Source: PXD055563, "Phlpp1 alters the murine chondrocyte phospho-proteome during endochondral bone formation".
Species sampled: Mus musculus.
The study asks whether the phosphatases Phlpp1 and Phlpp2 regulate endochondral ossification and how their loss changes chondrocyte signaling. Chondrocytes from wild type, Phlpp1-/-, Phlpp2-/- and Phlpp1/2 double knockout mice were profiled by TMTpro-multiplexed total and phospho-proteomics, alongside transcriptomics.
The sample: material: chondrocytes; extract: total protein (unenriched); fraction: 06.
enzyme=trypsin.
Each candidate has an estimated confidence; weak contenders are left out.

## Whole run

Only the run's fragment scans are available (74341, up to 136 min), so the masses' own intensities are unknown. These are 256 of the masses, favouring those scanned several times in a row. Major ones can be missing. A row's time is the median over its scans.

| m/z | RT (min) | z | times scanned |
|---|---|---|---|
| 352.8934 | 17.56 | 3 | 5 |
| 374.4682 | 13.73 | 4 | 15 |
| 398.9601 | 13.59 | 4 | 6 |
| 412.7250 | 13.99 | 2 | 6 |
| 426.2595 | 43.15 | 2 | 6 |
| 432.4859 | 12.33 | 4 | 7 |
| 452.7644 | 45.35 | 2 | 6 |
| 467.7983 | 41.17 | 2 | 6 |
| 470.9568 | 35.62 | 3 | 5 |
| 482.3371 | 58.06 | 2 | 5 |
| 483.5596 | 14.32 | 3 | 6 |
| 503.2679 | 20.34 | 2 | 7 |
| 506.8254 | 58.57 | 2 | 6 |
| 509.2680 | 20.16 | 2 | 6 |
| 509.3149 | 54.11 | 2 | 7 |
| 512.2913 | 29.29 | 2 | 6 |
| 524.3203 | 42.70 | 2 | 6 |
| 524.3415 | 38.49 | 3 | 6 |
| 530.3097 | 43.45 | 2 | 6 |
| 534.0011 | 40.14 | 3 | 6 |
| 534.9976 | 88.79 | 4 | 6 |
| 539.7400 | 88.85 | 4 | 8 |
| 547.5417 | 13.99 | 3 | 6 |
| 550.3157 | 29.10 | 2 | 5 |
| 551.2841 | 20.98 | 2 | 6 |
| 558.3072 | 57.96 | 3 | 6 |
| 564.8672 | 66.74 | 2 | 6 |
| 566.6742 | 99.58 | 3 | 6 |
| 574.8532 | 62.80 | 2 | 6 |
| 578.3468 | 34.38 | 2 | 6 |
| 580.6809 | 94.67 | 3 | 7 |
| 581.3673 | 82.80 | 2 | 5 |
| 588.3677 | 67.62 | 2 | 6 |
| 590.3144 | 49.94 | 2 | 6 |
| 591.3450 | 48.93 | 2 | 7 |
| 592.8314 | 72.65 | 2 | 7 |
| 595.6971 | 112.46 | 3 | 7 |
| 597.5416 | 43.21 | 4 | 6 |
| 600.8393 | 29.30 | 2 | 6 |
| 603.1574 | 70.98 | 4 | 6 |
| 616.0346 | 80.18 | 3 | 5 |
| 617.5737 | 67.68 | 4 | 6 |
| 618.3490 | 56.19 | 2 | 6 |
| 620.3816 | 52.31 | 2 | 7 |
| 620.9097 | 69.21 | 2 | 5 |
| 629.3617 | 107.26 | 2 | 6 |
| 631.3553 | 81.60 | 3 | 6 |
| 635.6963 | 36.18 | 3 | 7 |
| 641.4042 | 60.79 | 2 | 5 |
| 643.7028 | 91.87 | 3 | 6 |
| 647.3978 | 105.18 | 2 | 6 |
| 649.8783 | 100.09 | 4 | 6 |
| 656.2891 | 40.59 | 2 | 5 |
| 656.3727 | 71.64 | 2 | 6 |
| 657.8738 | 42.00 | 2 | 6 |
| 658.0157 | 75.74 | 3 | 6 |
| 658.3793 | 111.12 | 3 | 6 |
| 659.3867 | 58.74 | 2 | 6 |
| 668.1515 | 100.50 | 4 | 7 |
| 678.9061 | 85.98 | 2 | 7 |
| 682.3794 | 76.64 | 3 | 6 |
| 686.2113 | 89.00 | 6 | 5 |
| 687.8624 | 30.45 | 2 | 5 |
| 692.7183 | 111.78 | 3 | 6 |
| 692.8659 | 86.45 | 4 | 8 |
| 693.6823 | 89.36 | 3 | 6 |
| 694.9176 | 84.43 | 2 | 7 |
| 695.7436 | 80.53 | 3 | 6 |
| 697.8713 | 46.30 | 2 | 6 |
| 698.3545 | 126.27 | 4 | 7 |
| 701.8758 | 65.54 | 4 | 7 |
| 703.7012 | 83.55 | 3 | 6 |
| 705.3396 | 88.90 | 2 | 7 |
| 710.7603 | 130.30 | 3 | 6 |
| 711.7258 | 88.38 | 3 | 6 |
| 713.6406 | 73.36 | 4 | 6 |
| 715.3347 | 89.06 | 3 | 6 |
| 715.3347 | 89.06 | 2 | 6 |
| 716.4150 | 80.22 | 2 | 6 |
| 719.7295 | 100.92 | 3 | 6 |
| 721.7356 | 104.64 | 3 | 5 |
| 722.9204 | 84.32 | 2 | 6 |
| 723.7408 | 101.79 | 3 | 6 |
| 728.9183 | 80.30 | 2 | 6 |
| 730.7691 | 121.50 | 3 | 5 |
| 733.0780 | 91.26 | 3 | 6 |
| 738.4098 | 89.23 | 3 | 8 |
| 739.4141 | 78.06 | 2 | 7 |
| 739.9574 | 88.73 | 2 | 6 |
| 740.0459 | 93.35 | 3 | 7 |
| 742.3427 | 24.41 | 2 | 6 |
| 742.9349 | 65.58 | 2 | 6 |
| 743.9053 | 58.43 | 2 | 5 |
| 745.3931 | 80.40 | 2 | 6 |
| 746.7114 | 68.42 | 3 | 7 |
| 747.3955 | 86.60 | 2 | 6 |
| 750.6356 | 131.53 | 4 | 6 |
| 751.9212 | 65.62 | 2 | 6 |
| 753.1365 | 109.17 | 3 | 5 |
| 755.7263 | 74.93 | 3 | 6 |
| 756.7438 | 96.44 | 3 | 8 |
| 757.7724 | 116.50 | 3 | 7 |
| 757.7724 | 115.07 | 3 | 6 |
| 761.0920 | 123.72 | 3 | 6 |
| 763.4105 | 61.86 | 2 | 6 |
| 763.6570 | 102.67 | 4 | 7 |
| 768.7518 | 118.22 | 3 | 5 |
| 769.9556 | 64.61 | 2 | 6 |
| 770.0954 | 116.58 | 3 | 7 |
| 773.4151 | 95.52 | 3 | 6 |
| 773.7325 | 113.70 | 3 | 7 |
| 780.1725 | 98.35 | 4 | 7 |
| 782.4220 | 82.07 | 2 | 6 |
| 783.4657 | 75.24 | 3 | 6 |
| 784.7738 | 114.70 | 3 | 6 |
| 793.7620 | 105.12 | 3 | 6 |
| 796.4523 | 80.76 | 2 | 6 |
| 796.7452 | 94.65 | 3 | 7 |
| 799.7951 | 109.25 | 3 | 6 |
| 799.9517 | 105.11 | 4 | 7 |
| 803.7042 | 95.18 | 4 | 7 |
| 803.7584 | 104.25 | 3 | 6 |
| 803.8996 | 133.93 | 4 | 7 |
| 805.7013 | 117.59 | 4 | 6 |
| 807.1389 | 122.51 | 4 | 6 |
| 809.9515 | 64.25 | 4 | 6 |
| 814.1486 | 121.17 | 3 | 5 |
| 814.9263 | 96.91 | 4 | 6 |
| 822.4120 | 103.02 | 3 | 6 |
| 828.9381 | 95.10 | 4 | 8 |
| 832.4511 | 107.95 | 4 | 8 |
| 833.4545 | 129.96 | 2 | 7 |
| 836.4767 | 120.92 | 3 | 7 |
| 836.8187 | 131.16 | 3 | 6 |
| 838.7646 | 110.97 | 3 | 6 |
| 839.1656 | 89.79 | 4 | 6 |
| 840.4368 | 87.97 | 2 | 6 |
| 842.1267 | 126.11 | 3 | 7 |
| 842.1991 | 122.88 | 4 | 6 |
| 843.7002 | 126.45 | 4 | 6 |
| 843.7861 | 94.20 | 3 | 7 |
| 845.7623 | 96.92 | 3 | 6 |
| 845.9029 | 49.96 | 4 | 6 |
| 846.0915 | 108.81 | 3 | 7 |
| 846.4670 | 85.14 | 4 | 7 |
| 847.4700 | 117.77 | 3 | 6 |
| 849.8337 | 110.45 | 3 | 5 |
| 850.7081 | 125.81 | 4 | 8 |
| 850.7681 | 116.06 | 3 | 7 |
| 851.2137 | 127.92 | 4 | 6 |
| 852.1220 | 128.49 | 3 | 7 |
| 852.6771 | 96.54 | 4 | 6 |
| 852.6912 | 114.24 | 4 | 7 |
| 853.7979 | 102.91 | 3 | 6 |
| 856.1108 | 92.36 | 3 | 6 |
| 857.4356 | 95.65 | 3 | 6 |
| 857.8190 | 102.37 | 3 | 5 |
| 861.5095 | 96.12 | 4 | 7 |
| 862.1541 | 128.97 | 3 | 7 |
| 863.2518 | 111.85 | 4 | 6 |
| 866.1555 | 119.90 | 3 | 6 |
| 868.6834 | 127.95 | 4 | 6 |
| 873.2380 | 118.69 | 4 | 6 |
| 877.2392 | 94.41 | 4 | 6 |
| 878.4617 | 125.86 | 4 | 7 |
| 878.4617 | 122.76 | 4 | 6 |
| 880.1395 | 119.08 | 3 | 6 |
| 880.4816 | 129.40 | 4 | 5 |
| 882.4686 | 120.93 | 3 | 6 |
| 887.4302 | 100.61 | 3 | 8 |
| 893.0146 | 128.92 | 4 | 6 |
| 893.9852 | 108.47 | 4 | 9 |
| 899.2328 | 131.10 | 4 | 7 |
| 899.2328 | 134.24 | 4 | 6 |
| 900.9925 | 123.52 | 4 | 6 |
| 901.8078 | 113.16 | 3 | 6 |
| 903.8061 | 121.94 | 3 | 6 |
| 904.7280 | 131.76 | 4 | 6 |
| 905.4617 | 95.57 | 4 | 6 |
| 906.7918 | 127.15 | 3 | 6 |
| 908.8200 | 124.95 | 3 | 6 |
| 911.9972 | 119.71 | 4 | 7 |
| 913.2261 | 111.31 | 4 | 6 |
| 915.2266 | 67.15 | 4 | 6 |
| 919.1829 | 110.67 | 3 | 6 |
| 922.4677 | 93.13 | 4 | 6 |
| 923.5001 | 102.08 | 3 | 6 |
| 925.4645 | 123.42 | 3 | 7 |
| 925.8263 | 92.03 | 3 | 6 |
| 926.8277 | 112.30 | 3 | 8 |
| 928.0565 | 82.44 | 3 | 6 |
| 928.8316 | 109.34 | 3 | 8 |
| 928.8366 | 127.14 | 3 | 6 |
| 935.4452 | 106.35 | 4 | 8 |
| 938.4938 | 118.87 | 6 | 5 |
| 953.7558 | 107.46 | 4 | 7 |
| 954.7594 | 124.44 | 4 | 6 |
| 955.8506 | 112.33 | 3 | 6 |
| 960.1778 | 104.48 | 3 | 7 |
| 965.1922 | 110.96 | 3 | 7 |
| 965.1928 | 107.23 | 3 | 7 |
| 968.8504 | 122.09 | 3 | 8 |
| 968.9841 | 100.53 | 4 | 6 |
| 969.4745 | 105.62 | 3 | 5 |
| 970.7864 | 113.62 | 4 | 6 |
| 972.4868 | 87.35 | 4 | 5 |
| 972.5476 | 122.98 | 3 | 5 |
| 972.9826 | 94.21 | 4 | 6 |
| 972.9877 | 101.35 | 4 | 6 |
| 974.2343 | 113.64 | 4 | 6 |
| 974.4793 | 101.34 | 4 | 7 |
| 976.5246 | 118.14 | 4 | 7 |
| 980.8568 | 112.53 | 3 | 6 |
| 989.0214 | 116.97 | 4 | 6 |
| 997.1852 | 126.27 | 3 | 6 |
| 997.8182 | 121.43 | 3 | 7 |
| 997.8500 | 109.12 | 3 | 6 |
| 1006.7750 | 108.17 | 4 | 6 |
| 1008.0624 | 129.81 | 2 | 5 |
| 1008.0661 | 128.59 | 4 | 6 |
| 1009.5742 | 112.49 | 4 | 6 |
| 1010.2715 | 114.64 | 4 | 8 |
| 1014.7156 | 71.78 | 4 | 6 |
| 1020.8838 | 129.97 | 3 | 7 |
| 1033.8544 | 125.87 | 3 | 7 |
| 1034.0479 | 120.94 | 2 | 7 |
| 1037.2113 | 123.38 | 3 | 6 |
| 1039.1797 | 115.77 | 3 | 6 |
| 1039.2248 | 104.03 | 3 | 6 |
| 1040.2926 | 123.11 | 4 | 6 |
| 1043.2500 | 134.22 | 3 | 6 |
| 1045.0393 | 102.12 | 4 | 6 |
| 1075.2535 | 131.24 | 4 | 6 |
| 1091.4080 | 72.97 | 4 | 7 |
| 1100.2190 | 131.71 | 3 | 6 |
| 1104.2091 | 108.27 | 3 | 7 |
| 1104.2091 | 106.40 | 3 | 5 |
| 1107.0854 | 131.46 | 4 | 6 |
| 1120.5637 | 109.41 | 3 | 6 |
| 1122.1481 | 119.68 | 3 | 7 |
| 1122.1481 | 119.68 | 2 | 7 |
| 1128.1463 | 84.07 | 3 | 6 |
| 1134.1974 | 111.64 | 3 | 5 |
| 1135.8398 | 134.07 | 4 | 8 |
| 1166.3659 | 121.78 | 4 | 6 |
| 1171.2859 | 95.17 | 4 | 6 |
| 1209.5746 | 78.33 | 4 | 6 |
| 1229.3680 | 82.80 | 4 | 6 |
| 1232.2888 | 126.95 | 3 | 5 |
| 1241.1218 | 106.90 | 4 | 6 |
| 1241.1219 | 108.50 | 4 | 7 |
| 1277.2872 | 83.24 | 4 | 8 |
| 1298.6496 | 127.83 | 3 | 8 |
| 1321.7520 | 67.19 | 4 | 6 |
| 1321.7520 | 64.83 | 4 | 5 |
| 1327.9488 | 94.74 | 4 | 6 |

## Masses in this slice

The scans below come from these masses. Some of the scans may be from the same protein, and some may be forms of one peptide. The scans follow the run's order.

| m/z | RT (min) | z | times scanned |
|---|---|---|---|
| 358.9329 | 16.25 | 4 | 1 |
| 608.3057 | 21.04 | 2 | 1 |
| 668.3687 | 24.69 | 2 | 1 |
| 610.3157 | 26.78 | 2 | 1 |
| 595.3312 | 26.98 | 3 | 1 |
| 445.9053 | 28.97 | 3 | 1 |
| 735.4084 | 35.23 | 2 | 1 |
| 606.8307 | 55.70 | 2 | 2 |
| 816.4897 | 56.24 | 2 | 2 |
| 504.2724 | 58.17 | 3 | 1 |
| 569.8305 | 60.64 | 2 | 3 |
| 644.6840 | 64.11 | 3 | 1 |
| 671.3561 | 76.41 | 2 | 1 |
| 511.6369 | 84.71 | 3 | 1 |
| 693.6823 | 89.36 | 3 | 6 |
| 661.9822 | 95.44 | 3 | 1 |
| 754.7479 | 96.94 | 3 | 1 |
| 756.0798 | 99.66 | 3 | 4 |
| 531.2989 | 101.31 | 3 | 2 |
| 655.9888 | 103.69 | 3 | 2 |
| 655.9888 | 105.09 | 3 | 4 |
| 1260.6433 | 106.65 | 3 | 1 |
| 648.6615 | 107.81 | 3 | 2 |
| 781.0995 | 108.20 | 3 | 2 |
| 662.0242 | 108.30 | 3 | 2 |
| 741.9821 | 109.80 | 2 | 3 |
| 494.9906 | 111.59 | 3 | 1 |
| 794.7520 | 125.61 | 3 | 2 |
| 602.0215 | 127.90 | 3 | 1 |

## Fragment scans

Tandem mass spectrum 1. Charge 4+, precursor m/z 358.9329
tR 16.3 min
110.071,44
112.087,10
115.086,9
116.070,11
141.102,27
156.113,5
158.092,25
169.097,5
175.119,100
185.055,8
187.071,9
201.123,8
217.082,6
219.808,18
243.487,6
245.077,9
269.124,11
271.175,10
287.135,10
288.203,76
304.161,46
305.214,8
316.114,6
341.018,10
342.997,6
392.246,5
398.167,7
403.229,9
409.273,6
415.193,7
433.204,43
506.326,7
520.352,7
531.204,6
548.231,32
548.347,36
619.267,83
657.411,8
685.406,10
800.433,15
Rank 1: [TMTpro]-SRHDDDDIR - 0.99
Peak labels:
ion	m/z
y(1)	175.119
y(2)	288.203
imm(H)	110.071
b(2)	548.347
y(1)-NH3	158.092
b(4)	800.433
imm(R-NH3)	112.087
y(2)-NH3	271.175
b(3)	685.406
y(3)	403.229
tag ion	305.214
a(3)	657.411
a(2)	520.352
b(1)	392.246

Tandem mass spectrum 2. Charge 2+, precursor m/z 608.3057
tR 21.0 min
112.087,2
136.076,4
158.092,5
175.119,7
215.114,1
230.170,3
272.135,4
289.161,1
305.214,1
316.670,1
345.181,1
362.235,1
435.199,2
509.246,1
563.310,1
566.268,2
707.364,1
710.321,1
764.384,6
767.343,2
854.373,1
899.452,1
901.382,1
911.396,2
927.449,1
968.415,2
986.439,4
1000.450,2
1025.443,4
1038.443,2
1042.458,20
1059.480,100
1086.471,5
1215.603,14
Rank 1: [TMTpro]-GSGGSGGYGGR - 0.99
Peak labels:
ion	m/z
p	1215.603
y(1)	175.119
b(7)	764.384
y(1)-NH3	158.092
imm(Y)	136.076
y(3)-NH3	272.135
y(6)	566.268
y(9)	767.343
imm(R-NH3)	112.087
y(4)-NH3	435.199
b(1)	362.235
b(4)	563.310
y(5)	509.246
y(2)-NH3	215.114
y(10)	854.373
a(8)	899.452
b(8)	927.449
y(3)	289.161
y(8)	710.321
b(6)	707.364
tag ion	305.214

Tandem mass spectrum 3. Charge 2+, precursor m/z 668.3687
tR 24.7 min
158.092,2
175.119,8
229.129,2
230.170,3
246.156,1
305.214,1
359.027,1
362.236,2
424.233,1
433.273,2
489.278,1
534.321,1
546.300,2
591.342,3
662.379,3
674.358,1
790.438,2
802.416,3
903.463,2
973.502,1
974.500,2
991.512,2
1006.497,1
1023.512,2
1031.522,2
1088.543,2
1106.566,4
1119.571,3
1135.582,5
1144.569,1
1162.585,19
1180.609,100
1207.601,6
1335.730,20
Rank 1: [TMTpro]-GATGAQGGSVAR - 0.99
Peak labels:
ion	m/z
p	1335.730
y(1)	175.119
b(5)	662.379
b(4)	591.342
y(9)	802.416
b(1)	362.236
y(6)	546.300
y(10)	903.463
b(6)	790.438
b(9)	991.512
y(11)	974.500
y(1)-NH3	158.092
b(2)	433.273
y(2)-NH3	229.129
b(3)	534.321
y(2)	246.156
tag ion	305.214
b(9)-H2O	973.502
y(7)	674.358
y(5)	489.278

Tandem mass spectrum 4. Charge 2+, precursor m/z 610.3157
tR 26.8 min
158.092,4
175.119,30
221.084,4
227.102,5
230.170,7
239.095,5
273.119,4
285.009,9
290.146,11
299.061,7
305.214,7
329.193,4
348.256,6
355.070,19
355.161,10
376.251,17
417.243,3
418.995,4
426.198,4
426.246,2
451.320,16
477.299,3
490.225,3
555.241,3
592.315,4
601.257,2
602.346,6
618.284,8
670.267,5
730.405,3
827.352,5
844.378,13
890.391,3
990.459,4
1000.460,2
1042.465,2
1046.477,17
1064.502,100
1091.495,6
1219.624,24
Rank 1: [TMTpro]-APEQAEDR - 0.99
Peak labels:
ion	m/z
y(1)	175.119
p	1219.624
b(1)	376.251
y(7)	844.378
y(2)	290.146
internal-PEQ	355.161
y(5)	618.284
tag ion	305.214
b(3)	602.346
a(1)	348.256
internal-PEQAED	670.267
y(7)-NH3	827.352
internal-PEQA	426.198
y(1)-NH3	158.092
y(2)-NH3	273.119
internal-PEQAE	555.241
b(4)	730.405
y(4)	490.225
y(5)-NH3	601.257

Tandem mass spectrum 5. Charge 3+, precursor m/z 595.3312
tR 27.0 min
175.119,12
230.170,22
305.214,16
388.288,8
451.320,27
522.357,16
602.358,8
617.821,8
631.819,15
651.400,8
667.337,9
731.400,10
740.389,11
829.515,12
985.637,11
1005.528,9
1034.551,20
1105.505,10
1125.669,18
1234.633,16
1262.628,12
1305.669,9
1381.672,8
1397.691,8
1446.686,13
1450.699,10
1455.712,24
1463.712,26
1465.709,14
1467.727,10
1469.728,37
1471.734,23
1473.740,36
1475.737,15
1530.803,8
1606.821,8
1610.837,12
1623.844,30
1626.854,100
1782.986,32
Rank 1: [TMTpro]-SRAEQEQEAK[TMTpro] - 0.90
Peak labels:
ion	m/z
y(1)	451.320
y(2)	522.357
tag ion	305.214
a(8)	1234.633
b(8)^2	631.819
b(8)	1262.628
b(4)-NH3	731.400
b(9)^2	667.337
b(6)	1005.528
y(3)	651.400
b(3)-NH3	602.358

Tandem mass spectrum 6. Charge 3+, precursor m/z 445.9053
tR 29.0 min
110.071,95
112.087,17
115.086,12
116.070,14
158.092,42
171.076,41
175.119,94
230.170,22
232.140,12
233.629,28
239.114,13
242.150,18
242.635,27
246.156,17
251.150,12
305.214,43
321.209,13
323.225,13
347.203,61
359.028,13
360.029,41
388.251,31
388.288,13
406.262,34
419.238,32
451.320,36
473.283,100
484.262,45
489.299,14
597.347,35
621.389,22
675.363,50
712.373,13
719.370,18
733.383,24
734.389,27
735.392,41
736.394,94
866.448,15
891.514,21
Rank 1: [TMTpro]-TM[Oxidation]ADLHTAR - 0.99
Peak labels:
ion	m/z
imm(H)	110.071
y(1)	175.119
y(3)	347.203
b(4)-CH4SO	675.363
y(4)	484.262
tag ion	305.214
y(1)-NH3	158.092
y(5)	597.347
b(1)	406.262
y(4)-H2O^2	233.629
y(4)^2	242.635
imm(R-NH3)	112.087
y(2)	246.156
y(8)-CH4SO	866.448
b(2)-CH4SO	489.299
y(6)	712.373

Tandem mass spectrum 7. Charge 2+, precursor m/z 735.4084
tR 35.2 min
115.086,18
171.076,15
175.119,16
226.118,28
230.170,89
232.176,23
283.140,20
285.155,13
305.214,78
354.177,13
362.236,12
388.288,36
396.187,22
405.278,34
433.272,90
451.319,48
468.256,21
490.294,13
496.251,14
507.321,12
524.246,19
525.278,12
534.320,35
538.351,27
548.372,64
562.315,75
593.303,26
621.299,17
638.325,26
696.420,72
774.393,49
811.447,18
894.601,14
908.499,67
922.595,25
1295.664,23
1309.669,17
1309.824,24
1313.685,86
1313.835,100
Rank 1: [TMTpro]-QEPN[Deamidated]GTSK[TMTpro] - 0.99
Peak labels:
ion	m/z
b(1)	433.272
tag ion	305.214
b(2)	562.315
y(4)	696.420
y(6)	908.499
b(4)	774.393
y(1)	451.319
a(2)	534.320
a(1)	405.278
y(2)	538.351
y(5)	811.447

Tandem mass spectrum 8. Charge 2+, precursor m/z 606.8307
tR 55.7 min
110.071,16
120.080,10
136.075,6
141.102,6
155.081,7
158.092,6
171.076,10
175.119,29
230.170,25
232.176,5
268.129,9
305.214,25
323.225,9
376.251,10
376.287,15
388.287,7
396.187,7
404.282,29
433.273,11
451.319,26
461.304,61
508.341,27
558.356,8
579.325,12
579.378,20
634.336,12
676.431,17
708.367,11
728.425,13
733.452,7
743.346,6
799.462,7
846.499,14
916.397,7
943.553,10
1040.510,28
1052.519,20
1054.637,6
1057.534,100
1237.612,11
Rank 1: [TMTpro]-AEEFTGVR - 0.90
Peak labels:
ion	m/z
y(1)	175.119
tag ion	305.214
b(3)	634.336
y(5)	579.325
y(6)	708.367
b(1)	376.251
imm(F)	120.080
y(1)-NH3	158.092

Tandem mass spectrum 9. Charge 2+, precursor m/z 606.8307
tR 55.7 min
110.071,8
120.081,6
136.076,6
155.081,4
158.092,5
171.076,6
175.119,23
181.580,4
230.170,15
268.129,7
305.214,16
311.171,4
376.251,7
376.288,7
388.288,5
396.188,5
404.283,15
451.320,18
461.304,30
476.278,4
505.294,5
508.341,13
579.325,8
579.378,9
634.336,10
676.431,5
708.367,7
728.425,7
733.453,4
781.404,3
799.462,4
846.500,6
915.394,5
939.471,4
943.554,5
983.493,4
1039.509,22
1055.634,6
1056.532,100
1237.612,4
The same precursor as scan 8 and at about the same time. Recurring here: that scan's b(1), b(3), y(1), y(5) and y(6).
Rank 1: [TMTpro]-AEEFTGVR - 0.99
Peak labels:
ion	m/z
y(1)	175.119
tag ion	305.214
b(3)	634.336
y(5)	579.325
b(1)	376.251
y(6)	708.367
imm(F)	120.081
y(1)-NH3	158.092
b(2)	505.294
b(6)	939.471
b(4)	781.404

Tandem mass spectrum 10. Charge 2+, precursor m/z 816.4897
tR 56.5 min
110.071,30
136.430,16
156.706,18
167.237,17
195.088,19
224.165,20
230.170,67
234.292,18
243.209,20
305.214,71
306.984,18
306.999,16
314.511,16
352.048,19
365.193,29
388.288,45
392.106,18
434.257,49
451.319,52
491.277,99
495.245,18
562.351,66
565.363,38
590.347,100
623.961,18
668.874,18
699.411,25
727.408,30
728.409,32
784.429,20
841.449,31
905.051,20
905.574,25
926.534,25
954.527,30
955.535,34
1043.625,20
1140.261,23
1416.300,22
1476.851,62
Rank 1: [TMTpro]-EGVHGGLINK[TMTpro] - 0.99
Peak labels:
ion	m/z
b(3)	590.347
b(2)	491.277
tag ion	305.214
a(3)	562.351
y(1)	451.319
b(1)	434.257
y(2)	565.363
b(7) 13C	955.535
b(6)	841.449
imm(H)	110.071
b(7)	954.527
b(4)	727.408
internal-HGGL	365.193
a(4)	699.411
a(7)	926.534
y(6)	905.574
b(5)	784.429
internal-HG	195.088

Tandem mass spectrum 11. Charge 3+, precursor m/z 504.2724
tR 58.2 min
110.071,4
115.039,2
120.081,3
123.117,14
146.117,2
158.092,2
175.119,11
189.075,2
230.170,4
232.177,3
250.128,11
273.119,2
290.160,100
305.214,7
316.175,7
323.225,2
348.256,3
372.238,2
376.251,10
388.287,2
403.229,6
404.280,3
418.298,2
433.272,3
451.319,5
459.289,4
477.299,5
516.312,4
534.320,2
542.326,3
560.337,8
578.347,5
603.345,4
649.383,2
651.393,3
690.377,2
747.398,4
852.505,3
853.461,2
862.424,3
Rank 1: [TMTpro]-ATTADGSSILDR - 0.99
Peak labels:
ion	m/z
y(1)	175.119
b(1)	376.251
b(3)-H2O	560.337
tag ion	305.214
y(3)	403.229
b(3)	578.347
b(2)	477.299
y(5)	603.345
b(2)-H2O	459.289
y(7)	747.398
y(4)	516.312
y(8)	862.424
a(1)	348.256
y(1)-NH3	158.092
y(6)	690.377
b(4)	649.383
y(2)-NH3	273.119

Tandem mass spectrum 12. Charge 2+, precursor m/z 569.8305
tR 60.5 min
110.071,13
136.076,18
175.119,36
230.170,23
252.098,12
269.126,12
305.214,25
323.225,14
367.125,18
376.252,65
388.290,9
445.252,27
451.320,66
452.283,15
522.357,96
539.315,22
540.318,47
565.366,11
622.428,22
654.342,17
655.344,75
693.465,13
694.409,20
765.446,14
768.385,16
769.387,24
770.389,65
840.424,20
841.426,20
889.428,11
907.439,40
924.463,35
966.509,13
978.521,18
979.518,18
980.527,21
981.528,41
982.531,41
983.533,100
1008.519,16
Rank 1: [TMTpro]-FIEAAQR - 0.90
Peak labels:
ion	m/z
y(1)	175.119
y(4)	445.252
tag ion	305.214
b(3)	694.409
b(1)	452.283
b(4)	765.446
b(2)	565.366

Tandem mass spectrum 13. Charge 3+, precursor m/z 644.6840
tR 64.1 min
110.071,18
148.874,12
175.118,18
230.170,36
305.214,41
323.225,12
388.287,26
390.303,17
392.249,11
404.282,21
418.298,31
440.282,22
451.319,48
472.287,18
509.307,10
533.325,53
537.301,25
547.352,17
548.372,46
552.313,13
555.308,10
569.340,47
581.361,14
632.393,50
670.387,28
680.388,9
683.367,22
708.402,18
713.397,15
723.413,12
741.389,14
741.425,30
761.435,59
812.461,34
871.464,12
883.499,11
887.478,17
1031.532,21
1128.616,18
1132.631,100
Rank 1: [TMTpro]-VEVESGGSAAATPPLSR - 0.99
Peak labels:
ion	m/z
b(4)	761.435
b(2)	533.325
b(3)	632.393
y(5)	569.340
tag ion	305.214
y(8)	812.461
y(7)	741.425
y(6)	670.387
b(8)-H2O	1031.532
b(1)	404.282
y(4)	472.287
y(1)	175.118
b(6)-H2O	887.478
y(5)-NH3	552.313
y(7)-H2O	723.413
y(9)	883.499

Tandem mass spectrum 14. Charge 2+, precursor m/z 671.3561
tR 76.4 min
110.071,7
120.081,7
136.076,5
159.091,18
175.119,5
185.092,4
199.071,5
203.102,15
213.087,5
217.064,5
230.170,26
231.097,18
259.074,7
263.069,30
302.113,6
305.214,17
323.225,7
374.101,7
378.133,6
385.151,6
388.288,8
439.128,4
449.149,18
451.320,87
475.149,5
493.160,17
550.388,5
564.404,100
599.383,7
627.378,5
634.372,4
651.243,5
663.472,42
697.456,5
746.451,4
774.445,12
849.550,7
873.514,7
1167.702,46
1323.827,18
Rank 1: TEM[Oxidation]DWVLK[TMTpro] - 0.99
Peak labels:
ion	m/z
y(2)	564.404
y(1)	451.320
y(3)	663.472
internal-M[Oxidation]D	263.069
imm(W)	159.091
b(2)	231.097
internal-M[Oxidation]DW	449.149
tag ion	305.214
b(4)	493.160
a(2)	203.102
y(4)	849.550
b(3)	378.133
internal-DW	302.113
b(4)-H2O	475.149
b(2)-H2O	213.087

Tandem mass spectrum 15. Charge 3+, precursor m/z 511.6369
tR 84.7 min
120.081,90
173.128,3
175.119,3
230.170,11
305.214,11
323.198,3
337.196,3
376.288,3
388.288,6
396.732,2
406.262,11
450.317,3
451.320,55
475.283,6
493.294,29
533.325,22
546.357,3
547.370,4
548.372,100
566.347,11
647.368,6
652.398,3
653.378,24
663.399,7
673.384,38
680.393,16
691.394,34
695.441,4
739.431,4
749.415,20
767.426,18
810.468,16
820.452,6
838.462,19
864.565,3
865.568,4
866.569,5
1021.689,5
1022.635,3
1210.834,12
Rank 1: [TMTpro]-TSPTFFPK[TMTpro] - 0.99
Peak labels:
ion	m/z
y(2)	548.372
imm(F)	120.081
y(1)	451.320
b(4)-H2O	673.384
b(4)	691.394
b(2)	493.294
b(5)	838.462
a(5)	810.468
b(1)	406.262
tag ion	305.214
a(4)	663.399
b(5)-H2O	820.452
b(2)-H2O	475.283
y(3)	695.441

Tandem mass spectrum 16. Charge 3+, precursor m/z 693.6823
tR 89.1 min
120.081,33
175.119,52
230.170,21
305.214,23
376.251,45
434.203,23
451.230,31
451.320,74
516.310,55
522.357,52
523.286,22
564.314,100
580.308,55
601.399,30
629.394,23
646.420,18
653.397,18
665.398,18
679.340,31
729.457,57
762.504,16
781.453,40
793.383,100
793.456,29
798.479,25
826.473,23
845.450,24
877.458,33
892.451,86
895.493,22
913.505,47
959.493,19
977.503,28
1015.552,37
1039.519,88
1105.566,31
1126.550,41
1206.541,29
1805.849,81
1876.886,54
Rank 1: [TMTpro]-VTGEADVEFATHEEAVA - 0.40; alternatively [TMTpro]-FEDGSGQTRTMLEFR picked at isotope +1 - 0.05; alternatively none of these - 0.55
Another sequence also explains some of the peaks.
Peak labels (best match):
ion	m/z
b(6)	877.458
imm(F)	120.081
b(8)	1105.566
tag ion	305.214

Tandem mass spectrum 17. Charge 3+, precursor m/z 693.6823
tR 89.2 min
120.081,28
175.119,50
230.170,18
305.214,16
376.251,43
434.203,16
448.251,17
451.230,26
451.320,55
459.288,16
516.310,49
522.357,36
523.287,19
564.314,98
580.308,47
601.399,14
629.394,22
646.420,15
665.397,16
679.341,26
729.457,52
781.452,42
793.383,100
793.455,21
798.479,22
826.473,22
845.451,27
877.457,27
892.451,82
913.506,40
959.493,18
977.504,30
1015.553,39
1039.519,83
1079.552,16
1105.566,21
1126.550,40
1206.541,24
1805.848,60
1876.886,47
Rank 1: [TMTpro]-VTGEADVEFATHEEAVA - 0.40; alternatively [TMTpro]-FEDGSGQTRTMLEFR picked at isotope +1 - 0.25; alternatively none of these - 0.35
Another sequence also explains some of the peaks.
Peak labels (best match):
ion	m/z
imm(F)	120.081
b(6)	877.457
b(8)	1105.566
tag ion	305.214

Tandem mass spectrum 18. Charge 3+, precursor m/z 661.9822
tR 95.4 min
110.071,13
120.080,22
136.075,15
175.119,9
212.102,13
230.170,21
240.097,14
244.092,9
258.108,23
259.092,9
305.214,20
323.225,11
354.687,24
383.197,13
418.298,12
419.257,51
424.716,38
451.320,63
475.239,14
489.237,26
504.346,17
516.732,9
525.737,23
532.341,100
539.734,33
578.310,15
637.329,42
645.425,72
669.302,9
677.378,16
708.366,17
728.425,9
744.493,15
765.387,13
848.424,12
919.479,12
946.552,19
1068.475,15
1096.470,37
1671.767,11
Rank 1: [TMTpro]-NILVSDMEMNEQQE - 0.90
Peak labels:
ion	m/z
b(2)	532.341
b(3)	645.425
b(1)	419.257
y(2)-H2O	258.108
tag ion	305.214
b(6)	946.552
a(2)	504.346
b(4)	744.493
y(2)-NH3	259.092

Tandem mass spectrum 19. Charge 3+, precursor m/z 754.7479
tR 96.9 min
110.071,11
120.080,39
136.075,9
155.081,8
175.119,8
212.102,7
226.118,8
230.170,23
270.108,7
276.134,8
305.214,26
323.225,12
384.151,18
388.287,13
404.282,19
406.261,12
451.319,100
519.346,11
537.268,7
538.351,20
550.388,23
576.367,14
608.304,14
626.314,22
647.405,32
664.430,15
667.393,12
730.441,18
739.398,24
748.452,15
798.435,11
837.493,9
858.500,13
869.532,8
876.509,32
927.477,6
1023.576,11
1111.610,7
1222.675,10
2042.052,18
Rank 1: [TMTpro]-TLGATQFQALEMESK[TMTpro] - 0.99
Peak labels:
ion	m/z
y(1)	451.319
imm(F)	120.080
b(6)	876.509
b(4)	647.405
tag ion	305.214
y(2)	538.351
b(5)-H2O	730.441
b(5)	748.452
b(3)	576.367
b(6)-H2O	858.500
y(3)	667.393
b(1)	406.261
y(4)	798.435
b(2)	519.346
b(7)	1023.576
b(9)	1222.675
internal-QF	276.134
y(5)	927.477

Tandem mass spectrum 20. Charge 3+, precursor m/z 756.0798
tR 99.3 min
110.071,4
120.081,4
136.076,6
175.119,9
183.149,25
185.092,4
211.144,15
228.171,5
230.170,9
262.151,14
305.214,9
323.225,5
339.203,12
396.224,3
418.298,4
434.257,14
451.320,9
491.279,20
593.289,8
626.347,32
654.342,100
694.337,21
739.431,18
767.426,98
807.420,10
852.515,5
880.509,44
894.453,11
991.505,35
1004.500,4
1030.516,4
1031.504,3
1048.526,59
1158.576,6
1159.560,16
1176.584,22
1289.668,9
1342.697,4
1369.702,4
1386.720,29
Rank 1: [TMTpro]-EGYIIPLQGPSLTTTESR - 0.99
Peak labels:
ion	m/z
b(3)	654.342
b(4)	767.426
y(10)	1048.526
b(5)	880.509
y(9)	991.505
a(3)	626.347
y(13)	1386.720
internal-IP-CO	183.149
y(11)	1176.584
y(6)	694.337
b(2)	491.279
a(4)	739.431
y(11)-NH3	1159.560
internal-IP	211.144
y(2)	262.151
b(1)	434.257
internal-PLQ	339.203
y(8)	894.453
y(7)	807.420
y(1)	175.119
tag ion	305.214
y(12)	1289.668
y(5)	593.289
y(11)-H2O	1158.576
imm(Y)	136.076
a(5)	852.515
y(10)-H2O	1030.516
internal-PS	185.092
y(13)-NH3	1369.702
internal-PLQG	396.224
y(10)-NH3	1031.504

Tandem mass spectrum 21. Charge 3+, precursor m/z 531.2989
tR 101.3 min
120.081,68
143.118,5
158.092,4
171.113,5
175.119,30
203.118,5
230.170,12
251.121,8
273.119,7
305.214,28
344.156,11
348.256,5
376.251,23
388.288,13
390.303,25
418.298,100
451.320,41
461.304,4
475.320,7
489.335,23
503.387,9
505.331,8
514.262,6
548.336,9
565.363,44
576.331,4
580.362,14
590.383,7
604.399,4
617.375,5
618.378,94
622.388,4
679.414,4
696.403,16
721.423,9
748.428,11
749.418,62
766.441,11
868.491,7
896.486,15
Rank 1: [TMTpro]-AIEMFMNK[TMTpro] - 0.99
Peak labels:
ion	m/z
b(3)	618.378
imm(F)	120.081
b(4)	749.418
y(2)	565.363
y(1)	451.320
tag ion	305.214
b(1)	376.251
b(2)	489.335
y(3)	696.403
b(5)	896.486
y(2)-NH3	548.336
a(4)	721.423
a(3)	590.383
a(5)	868.491
a(1)	348.256

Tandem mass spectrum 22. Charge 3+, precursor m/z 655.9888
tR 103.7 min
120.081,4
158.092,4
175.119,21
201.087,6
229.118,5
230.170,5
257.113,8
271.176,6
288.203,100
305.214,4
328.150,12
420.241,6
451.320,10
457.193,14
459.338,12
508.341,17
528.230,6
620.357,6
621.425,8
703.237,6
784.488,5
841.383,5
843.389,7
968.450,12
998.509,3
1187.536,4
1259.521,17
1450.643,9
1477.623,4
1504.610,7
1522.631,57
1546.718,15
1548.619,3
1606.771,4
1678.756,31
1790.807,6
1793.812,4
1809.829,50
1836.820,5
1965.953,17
Rank 1: [TMTpro]-DSLLQDGEFTMDLR + a sodium ion in place of a proton (+21.982 Da) (site open) - 0.40; alternatively none of these - 0.60
Peak labels:
ion	m/z
y(2)	288.203
b(12)	1678.756
y(1)	175.119
p	1965.953
y(13)	1546.718
y(8)	968.450
b(1)	420.241
y(2)-NH3	271.176
b(3)	620.357
imm(F)	120.081
y(1)-NH3	158.092
tag ion	305.214
b(6)	998.509

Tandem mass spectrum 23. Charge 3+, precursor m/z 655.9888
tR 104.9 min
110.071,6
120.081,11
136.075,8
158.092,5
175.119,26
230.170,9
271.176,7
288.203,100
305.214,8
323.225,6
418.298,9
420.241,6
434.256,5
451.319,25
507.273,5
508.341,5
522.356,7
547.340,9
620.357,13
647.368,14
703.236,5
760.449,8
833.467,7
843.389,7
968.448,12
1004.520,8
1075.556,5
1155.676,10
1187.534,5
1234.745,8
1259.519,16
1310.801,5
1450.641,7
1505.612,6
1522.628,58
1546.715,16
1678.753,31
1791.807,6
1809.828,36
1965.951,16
Rank 1: [TMTpro]-DSLLQDGEFTMDLR, carrying a sodium ion in place of a proton (+21.982 Da) at an undetermined site - 0.40; alternatively none of these - 0.60
Peak labels:
ion	m/z
y(2)	288.203
b(12)	1678.753
y(1)	175.119
p	1965.951
y(13)	1546.715
b(3)	620.357
imm(F)	120.081
tag ion	305.214
y(2)-NH3	271.176
b(1)	420.241
y(1)-NH3	158.092
b(2)	507.273

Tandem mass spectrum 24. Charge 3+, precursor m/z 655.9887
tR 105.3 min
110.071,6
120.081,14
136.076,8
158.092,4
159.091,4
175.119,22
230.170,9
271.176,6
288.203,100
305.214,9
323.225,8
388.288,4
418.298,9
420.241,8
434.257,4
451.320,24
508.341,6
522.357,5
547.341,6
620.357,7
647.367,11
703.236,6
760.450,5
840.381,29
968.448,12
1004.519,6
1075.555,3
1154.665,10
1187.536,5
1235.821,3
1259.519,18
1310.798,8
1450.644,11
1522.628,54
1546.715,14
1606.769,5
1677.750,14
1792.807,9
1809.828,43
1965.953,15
Rank 1: [TMTpro]-DSLLQDGEFTMDLR plus a sodium ion in place of a proton (+21.982 Da), site not determined - 0.40; alternatively none of these - 0.60
Peak labels:
ion	m/z
y(2)	288.203
y(1)	175.119
p	1965.953
y(13)	1546.715
imm(F)	120.081
y(8)	968.448
tag ion	305.214
b(1)	420.241
b(3)	620.357
y(2)-NH3	271.176
y(1)-NH3	158.092

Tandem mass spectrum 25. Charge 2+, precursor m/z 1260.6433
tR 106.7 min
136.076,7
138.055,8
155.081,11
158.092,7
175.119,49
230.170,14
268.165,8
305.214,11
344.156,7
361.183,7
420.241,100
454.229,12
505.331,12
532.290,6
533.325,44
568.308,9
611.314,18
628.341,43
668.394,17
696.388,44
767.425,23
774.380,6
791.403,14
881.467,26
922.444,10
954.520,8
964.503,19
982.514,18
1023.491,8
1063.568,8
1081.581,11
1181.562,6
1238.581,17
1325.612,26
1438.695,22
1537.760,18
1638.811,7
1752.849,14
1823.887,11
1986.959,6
Rank 1: unassigned
Part of the spectrum fits: [TMTpro]-DLYANTVLSGGTTMYPGIADR, 2+, precursor 1260.14. Ions: y(1) 175.119, y(3) 361.183, b(2) 533.325, y(6) 628.341, b(3) 696.388, b(4) 767.425, y(7) 791.403, b(5) 881.467, y(8) 922.444, b(6) 982.514, y(9) 1023.491, b(7) 1081.581, y(11) 1181.562, y(12) 1238.581, y(13) 1325.612, y(14) 1438.695, y(15) 1537.760, y(16) 1638.811, y(17) 1752.849, y(18) 1823.887, y(19) 1986.959

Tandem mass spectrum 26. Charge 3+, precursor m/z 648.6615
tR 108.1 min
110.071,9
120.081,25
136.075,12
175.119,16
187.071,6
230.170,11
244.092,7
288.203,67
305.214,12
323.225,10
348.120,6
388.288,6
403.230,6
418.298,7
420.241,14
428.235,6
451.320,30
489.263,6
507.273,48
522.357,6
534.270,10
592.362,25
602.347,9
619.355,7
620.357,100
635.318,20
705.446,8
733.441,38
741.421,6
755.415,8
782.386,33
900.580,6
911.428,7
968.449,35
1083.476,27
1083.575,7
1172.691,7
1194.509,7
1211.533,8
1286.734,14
Rank 1: [TMTpro]-DSLLQDGEFTMDLR - 0.99
Peak labels:
ion	m/z
b(3)	620.357
y(2)	288.203
b(2)	507.273
b(4)	733.441
y(8)	968.449
y(6)	782.386
y(9)	1083.476
a(3)	592.362
imm(F)	120.081
y(5)	635.318
y(1)	175.119
b(1)	420.241
tag ion	305.214
y(4)	534.270
b(3)-H2O	602.347
y(10)	1211.533
a(4)	705.446
y(10)-NH3	1194.509
internal-QD	244.092
y(7)	911.428
internal-GE	187.071
b(2)-H2O	489.263
y(3)	403.230
internal-TMD	348.120

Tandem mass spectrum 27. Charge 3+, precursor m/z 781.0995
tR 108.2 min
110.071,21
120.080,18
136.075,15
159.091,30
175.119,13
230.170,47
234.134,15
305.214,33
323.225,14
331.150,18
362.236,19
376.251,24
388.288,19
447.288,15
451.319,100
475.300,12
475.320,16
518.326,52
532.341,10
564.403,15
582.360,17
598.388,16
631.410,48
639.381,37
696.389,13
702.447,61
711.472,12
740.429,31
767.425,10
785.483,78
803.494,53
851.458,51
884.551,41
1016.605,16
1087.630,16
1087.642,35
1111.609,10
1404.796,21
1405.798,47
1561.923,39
Rank 1: [TMTpro]-AAALATVNAWAEQTGMK[TMTpro] - 0.99
Peak labels:
ion	m/z
y(1)	451.319
b(6)-H2O	785.483
b(5)	702.447
b(6)	803.494
b(3)	518.326
y(5)-NH3	851.458
b(4)	631.410
b(7)-H2O	884.551
y(3)	639.381
b(9)	1087.642
tag ion	305.214
y(4)	740.429
imm(W)	159.091
b(1)	376.251
y(2)	582.360
b(8)	1016.605
b(2)	447.288

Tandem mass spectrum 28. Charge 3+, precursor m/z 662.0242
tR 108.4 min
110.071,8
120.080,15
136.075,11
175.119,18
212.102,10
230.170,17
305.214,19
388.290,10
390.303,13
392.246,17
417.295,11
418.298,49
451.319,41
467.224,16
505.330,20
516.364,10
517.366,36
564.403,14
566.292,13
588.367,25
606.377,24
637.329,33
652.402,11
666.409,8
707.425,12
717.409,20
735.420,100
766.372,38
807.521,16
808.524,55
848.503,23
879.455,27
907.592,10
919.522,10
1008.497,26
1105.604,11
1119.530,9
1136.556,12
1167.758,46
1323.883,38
Rank 1: [TMTpro]-SLTELQELEAVYER - 0.99
Peak labels:
ion	m/z
b(4)	735.420
y(6)	766.372
y(5)	637.329
y(7)	879.455
y(8)	1008.497
b(3)-H2O	588.367
b(3)	606.377
b(5)	848.503
b(2)	505.330
b(4)-H2O	717.409
tag ion	305.214
y(1)	175.119
b(1)	392.246
y(3)	467.224
y(4)	566.292
y(9)	1136.556
a(4)	707.425
b(7)	1105.604
imm(Y)	136.075
y(9)-NH3	1119.530

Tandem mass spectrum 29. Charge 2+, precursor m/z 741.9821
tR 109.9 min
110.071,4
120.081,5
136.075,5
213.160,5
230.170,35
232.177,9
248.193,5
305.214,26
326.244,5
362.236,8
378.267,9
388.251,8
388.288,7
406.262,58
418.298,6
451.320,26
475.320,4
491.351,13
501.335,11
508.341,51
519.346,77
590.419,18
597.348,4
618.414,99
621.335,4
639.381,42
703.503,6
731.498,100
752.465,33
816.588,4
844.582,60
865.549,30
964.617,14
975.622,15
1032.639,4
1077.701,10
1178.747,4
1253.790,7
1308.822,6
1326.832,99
Rank 1: [TMTpro]-TLVLLMGK[TMTpro] - 0.99
Peak labels:
ion	m/z
b(4)	731.498
b(3)	618.414
b(2)	519.346
b(5)	844.582
b(1)	406.262
y(2)	508.341
y(3)	639.381
y(4)	752.465
y(5)	865.549
y(1)	451.320
tag ion	305.214
a(3)	590.419
b(6)	975.622
y(6)	964.617
a(2)	491.351
b(2)-H2O	501.335
y(7)	1077.701
a(1)	378.267
a(4)	703.503
internal-LVL	326.244
internal-LV	213.160
b(7)	1032.639
a(5)	816.588

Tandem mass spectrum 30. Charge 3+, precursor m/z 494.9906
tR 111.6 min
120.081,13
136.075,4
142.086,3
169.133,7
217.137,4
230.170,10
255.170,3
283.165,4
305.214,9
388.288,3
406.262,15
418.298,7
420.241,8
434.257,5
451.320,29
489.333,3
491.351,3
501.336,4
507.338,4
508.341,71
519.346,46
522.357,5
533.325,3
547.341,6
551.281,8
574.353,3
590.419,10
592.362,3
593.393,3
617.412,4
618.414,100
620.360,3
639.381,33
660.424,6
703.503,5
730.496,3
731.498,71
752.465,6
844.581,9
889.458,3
Same neutral mass as scan 29, at another charge, but 2 min later. Shared peaks include scan 29's b(2), b(3), b(4), b(5), y(1), y(2), y(3) and y(4).
Rank 1: [TMTpro]-TLVLLMGK[TMTpro] - 0.99
Peak labels:
ion	m/z
b(3)	618.414
y(2)	508.341
b(4)	731.498
b(2)	519.346
y(3)	639.381
y(1)	451.320
b(1)	406.262
a(3)	590.419
b(5)	844.581
tag ion	305.214
y(4)	752.465
a(4)	703.503
b(2)-H2O	501.336
a(2)	491.351

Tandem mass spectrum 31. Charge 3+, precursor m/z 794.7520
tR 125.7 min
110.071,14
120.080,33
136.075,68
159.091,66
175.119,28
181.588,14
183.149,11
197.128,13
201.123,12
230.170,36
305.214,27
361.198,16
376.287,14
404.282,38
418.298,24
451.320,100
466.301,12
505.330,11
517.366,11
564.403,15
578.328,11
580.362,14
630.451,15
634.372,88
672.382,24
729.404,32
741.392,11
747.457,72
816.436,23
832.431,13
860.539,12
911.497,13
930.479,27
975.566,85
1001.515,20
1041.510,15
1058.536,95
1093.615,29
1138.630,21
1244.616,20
Rank 1: [TMTpro]-VTEILDYWGANSGPLTWR - 0.99
Peak labels:
ion	m/z
y(10)	1058.536
b(3)	634.372
b(6)	975.566
b(4)	747.457
imm(Y)	136.075
imm(W)	159.091
b(1)	404.282
y(6)	729.404
y(1)	175.119
y(8)	930.479
tag ion	305.214
y(5)	672.382
y(7)	816.436
b(7)	1138.630
y(9)	1001.515
y(11)	1244.616
y(2)	361.198
y(10)-NH3	1041.510
a(1)	376.287
b(5)	860.539
b(2)	505.330

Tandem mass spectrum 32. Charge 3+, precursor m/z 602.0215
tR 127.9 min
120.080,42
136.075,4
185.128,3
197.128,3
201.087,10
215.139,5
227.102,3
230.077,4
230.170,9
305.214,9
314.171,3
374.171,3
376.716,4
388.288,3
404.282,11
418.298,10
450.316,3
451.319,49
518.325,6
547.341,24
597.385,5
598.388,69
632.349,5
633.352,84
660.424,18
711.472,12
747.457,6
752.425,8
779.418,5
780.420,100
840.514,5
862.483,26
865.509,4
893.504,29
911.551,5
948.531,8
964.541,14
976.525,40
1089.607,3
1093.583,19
Rank 1: [TMTpro]-VNDFLAEIFK[TMTpro] - 0.99
Peak labels:
ion	m/z
b(4)	780.420
b(3)	633.352
y(2)	598.388
y(1)	451.319
imm(F)	120.080
b(5)	893.504
b(7)	1093.583
b(6)	964.541
y(3)	711.472
b(1)	404.282
internal-AE	201.087
tag ion	305.214
a(4)	752.425
b(2)	518.325
y(5)	911.551
y(4)	840.514
internal-ND	230.077
a(5)	865.509
internal-LA	185.128
internal-LAE	314.171

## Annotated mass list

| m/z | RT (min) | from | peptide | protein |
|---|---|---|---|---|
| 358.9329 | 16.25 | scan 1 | [TMTpro]-SRHDDDDIR | Mrc2 |
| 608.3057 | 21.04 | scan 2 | [TMTpro]-GSGGSGGYGGR | Hnrnpa2b1 |
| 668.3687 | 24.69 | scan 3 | [TMTpro]-GATGAQGGSVAR | Nmral1 |
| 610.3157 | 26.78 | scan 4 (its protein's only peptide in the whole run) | [TMTpro]-APEQAEDR | Ttc7a (rests on one peptide) |
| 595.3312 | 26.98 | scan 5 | [TMTpro]-SRAEQEQEAK[TMTpro] | Ranbp3 |
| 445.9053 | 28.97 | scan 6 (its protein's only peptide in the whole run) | [TMTpro]-TM[Oxidation]ADLHTAR | Tax1bp1 (rests on one peptide) |
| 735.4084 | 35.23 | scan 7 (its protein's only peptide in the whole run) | [TMTpro]-QEPN[Deamidated]GTSK[TMTpro] | Tmem87a (rests on one peptide) |
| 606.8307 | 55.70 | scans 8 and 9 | [TMTpro]-AEEFTGVR | Urb1 |
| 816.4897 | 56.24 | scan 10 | [TMTpro]-EGVHGGLINK[TMTpro] | Pfn1 |
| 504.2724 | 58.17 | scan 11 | [TMTpro]-ATTADGSSILDR | Cops4 |
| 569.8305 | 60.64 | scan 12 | [TMTpro]-FIEAAQR | Cops4 |
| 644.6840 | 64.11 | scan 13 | [TMTpro]-VEVESGGSAAATPPLSR | Tsc22d4 |
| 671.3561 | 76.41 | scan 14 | TEM[Oxidation]DWVLK[TMTpro] | Hnrnpf |
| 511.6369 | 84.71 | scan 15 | [TMTpro]-TSPTFFPK[TMTpro] | Gaa |
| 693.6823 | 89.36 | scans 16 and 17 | [TMTpro]-VTGEADVEFATHEEAVA (only a guess) | Hnrnpf, if the peptide is right |
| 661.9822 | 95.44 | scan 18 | [TMTpro]-NILVSDMEMNEQQE | Mrc2 |
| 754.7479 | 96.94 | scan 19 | [TMTpro]-TLGATQFQALEMESK[TMTpro] | Srd5a3 |
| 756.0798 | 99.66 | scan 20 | [TMTpro]-EGYIIPLQGPSLTTTESR | Gaa |
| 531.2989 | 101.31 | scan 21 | [TMTpro]-AIEMFMNK[TMTpro] | Bysl |
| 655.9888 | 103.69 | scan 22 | [TMTpro]-DSLLQDGEFTMDLR and a sodium ion in place of a proton (+21.982 Da), position not fixed by the fragments (only a guess) | Pfn1, if the peptide is right |
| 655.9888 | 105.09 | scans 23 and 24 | [TMTpro]-DSLLQDGEFTMDLR with a sodium ion in place of a proton (+21.982 Da) (unlocalised) (only a guess) | Pfn1, if the peptide is right |
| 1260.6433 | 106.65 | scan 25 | unassigned | - |
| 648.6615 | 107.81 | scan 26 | [TMTpro]-DSLLQDGEFTMDLR | Pfn1 |
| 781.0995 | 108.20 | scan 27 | [TMTpro]-AAALATVNAWAEQTGMK[TMTpro] | Ckap5 |
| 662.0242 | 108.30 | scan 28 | [TMTpro]-SLTELQELEAVYER | Cog4 |
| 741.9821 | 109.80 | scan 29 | [TMTpro]-TLVLLMGK[TMTpro] | Pfn1 |
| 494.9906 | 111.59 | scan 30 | [TMTpro]-TLVLLMGK[TMTpro] | Pfn1 |
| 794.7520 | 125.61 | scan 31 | [TMTpro]-VTEILDYWGANSGPLTWR | Cog4 |
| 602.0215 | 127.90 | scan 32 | [TMTpro]-VNDFLAEIFK[TMTpro] | Ckap5 |

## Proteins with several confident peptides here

- Scans 1 and 18: 2 peptides of C-type mannose receptor 2 (Mrc2, Q64449). These scans cover residues 774-782 and 1466-1479 of its 1479 residues.
- Scans 10, 26, 29 and 30: 3 peptides of Profilin-1 (Pfn1, P62962). These scans cover residues 76-89 and 109-126 of its 140 residues. Scans 22, 23 and 24 may belong here too.
- Scans 11 and 12: 2 peptides of COP9 signalosome complex subunit 4 (Cops4, O88544). These scans cover residues 201-207 and 291-302 of its 406 residues.
- Scans 15 and 20: 2 peptides of Lysosomal alpha-glucosidase (Gaa, P70699). These scans cover residues 155-162 and 821-838 of its 953 residues.
- Scans 27 and 32: 2 peptides of Cytoskeleton-associated protein 5 (Ckap5, A2AGT5). These scans cover residues 959-975 and 1829-1838 of its 2032 residues.
- Scans 28 and 31: 2 peptides of Conserved oligomeric Golgi complex subunit 4 (Cog4, Q8R1U1). These scans cover residues 35-48 and 742-759 of its 785 residues.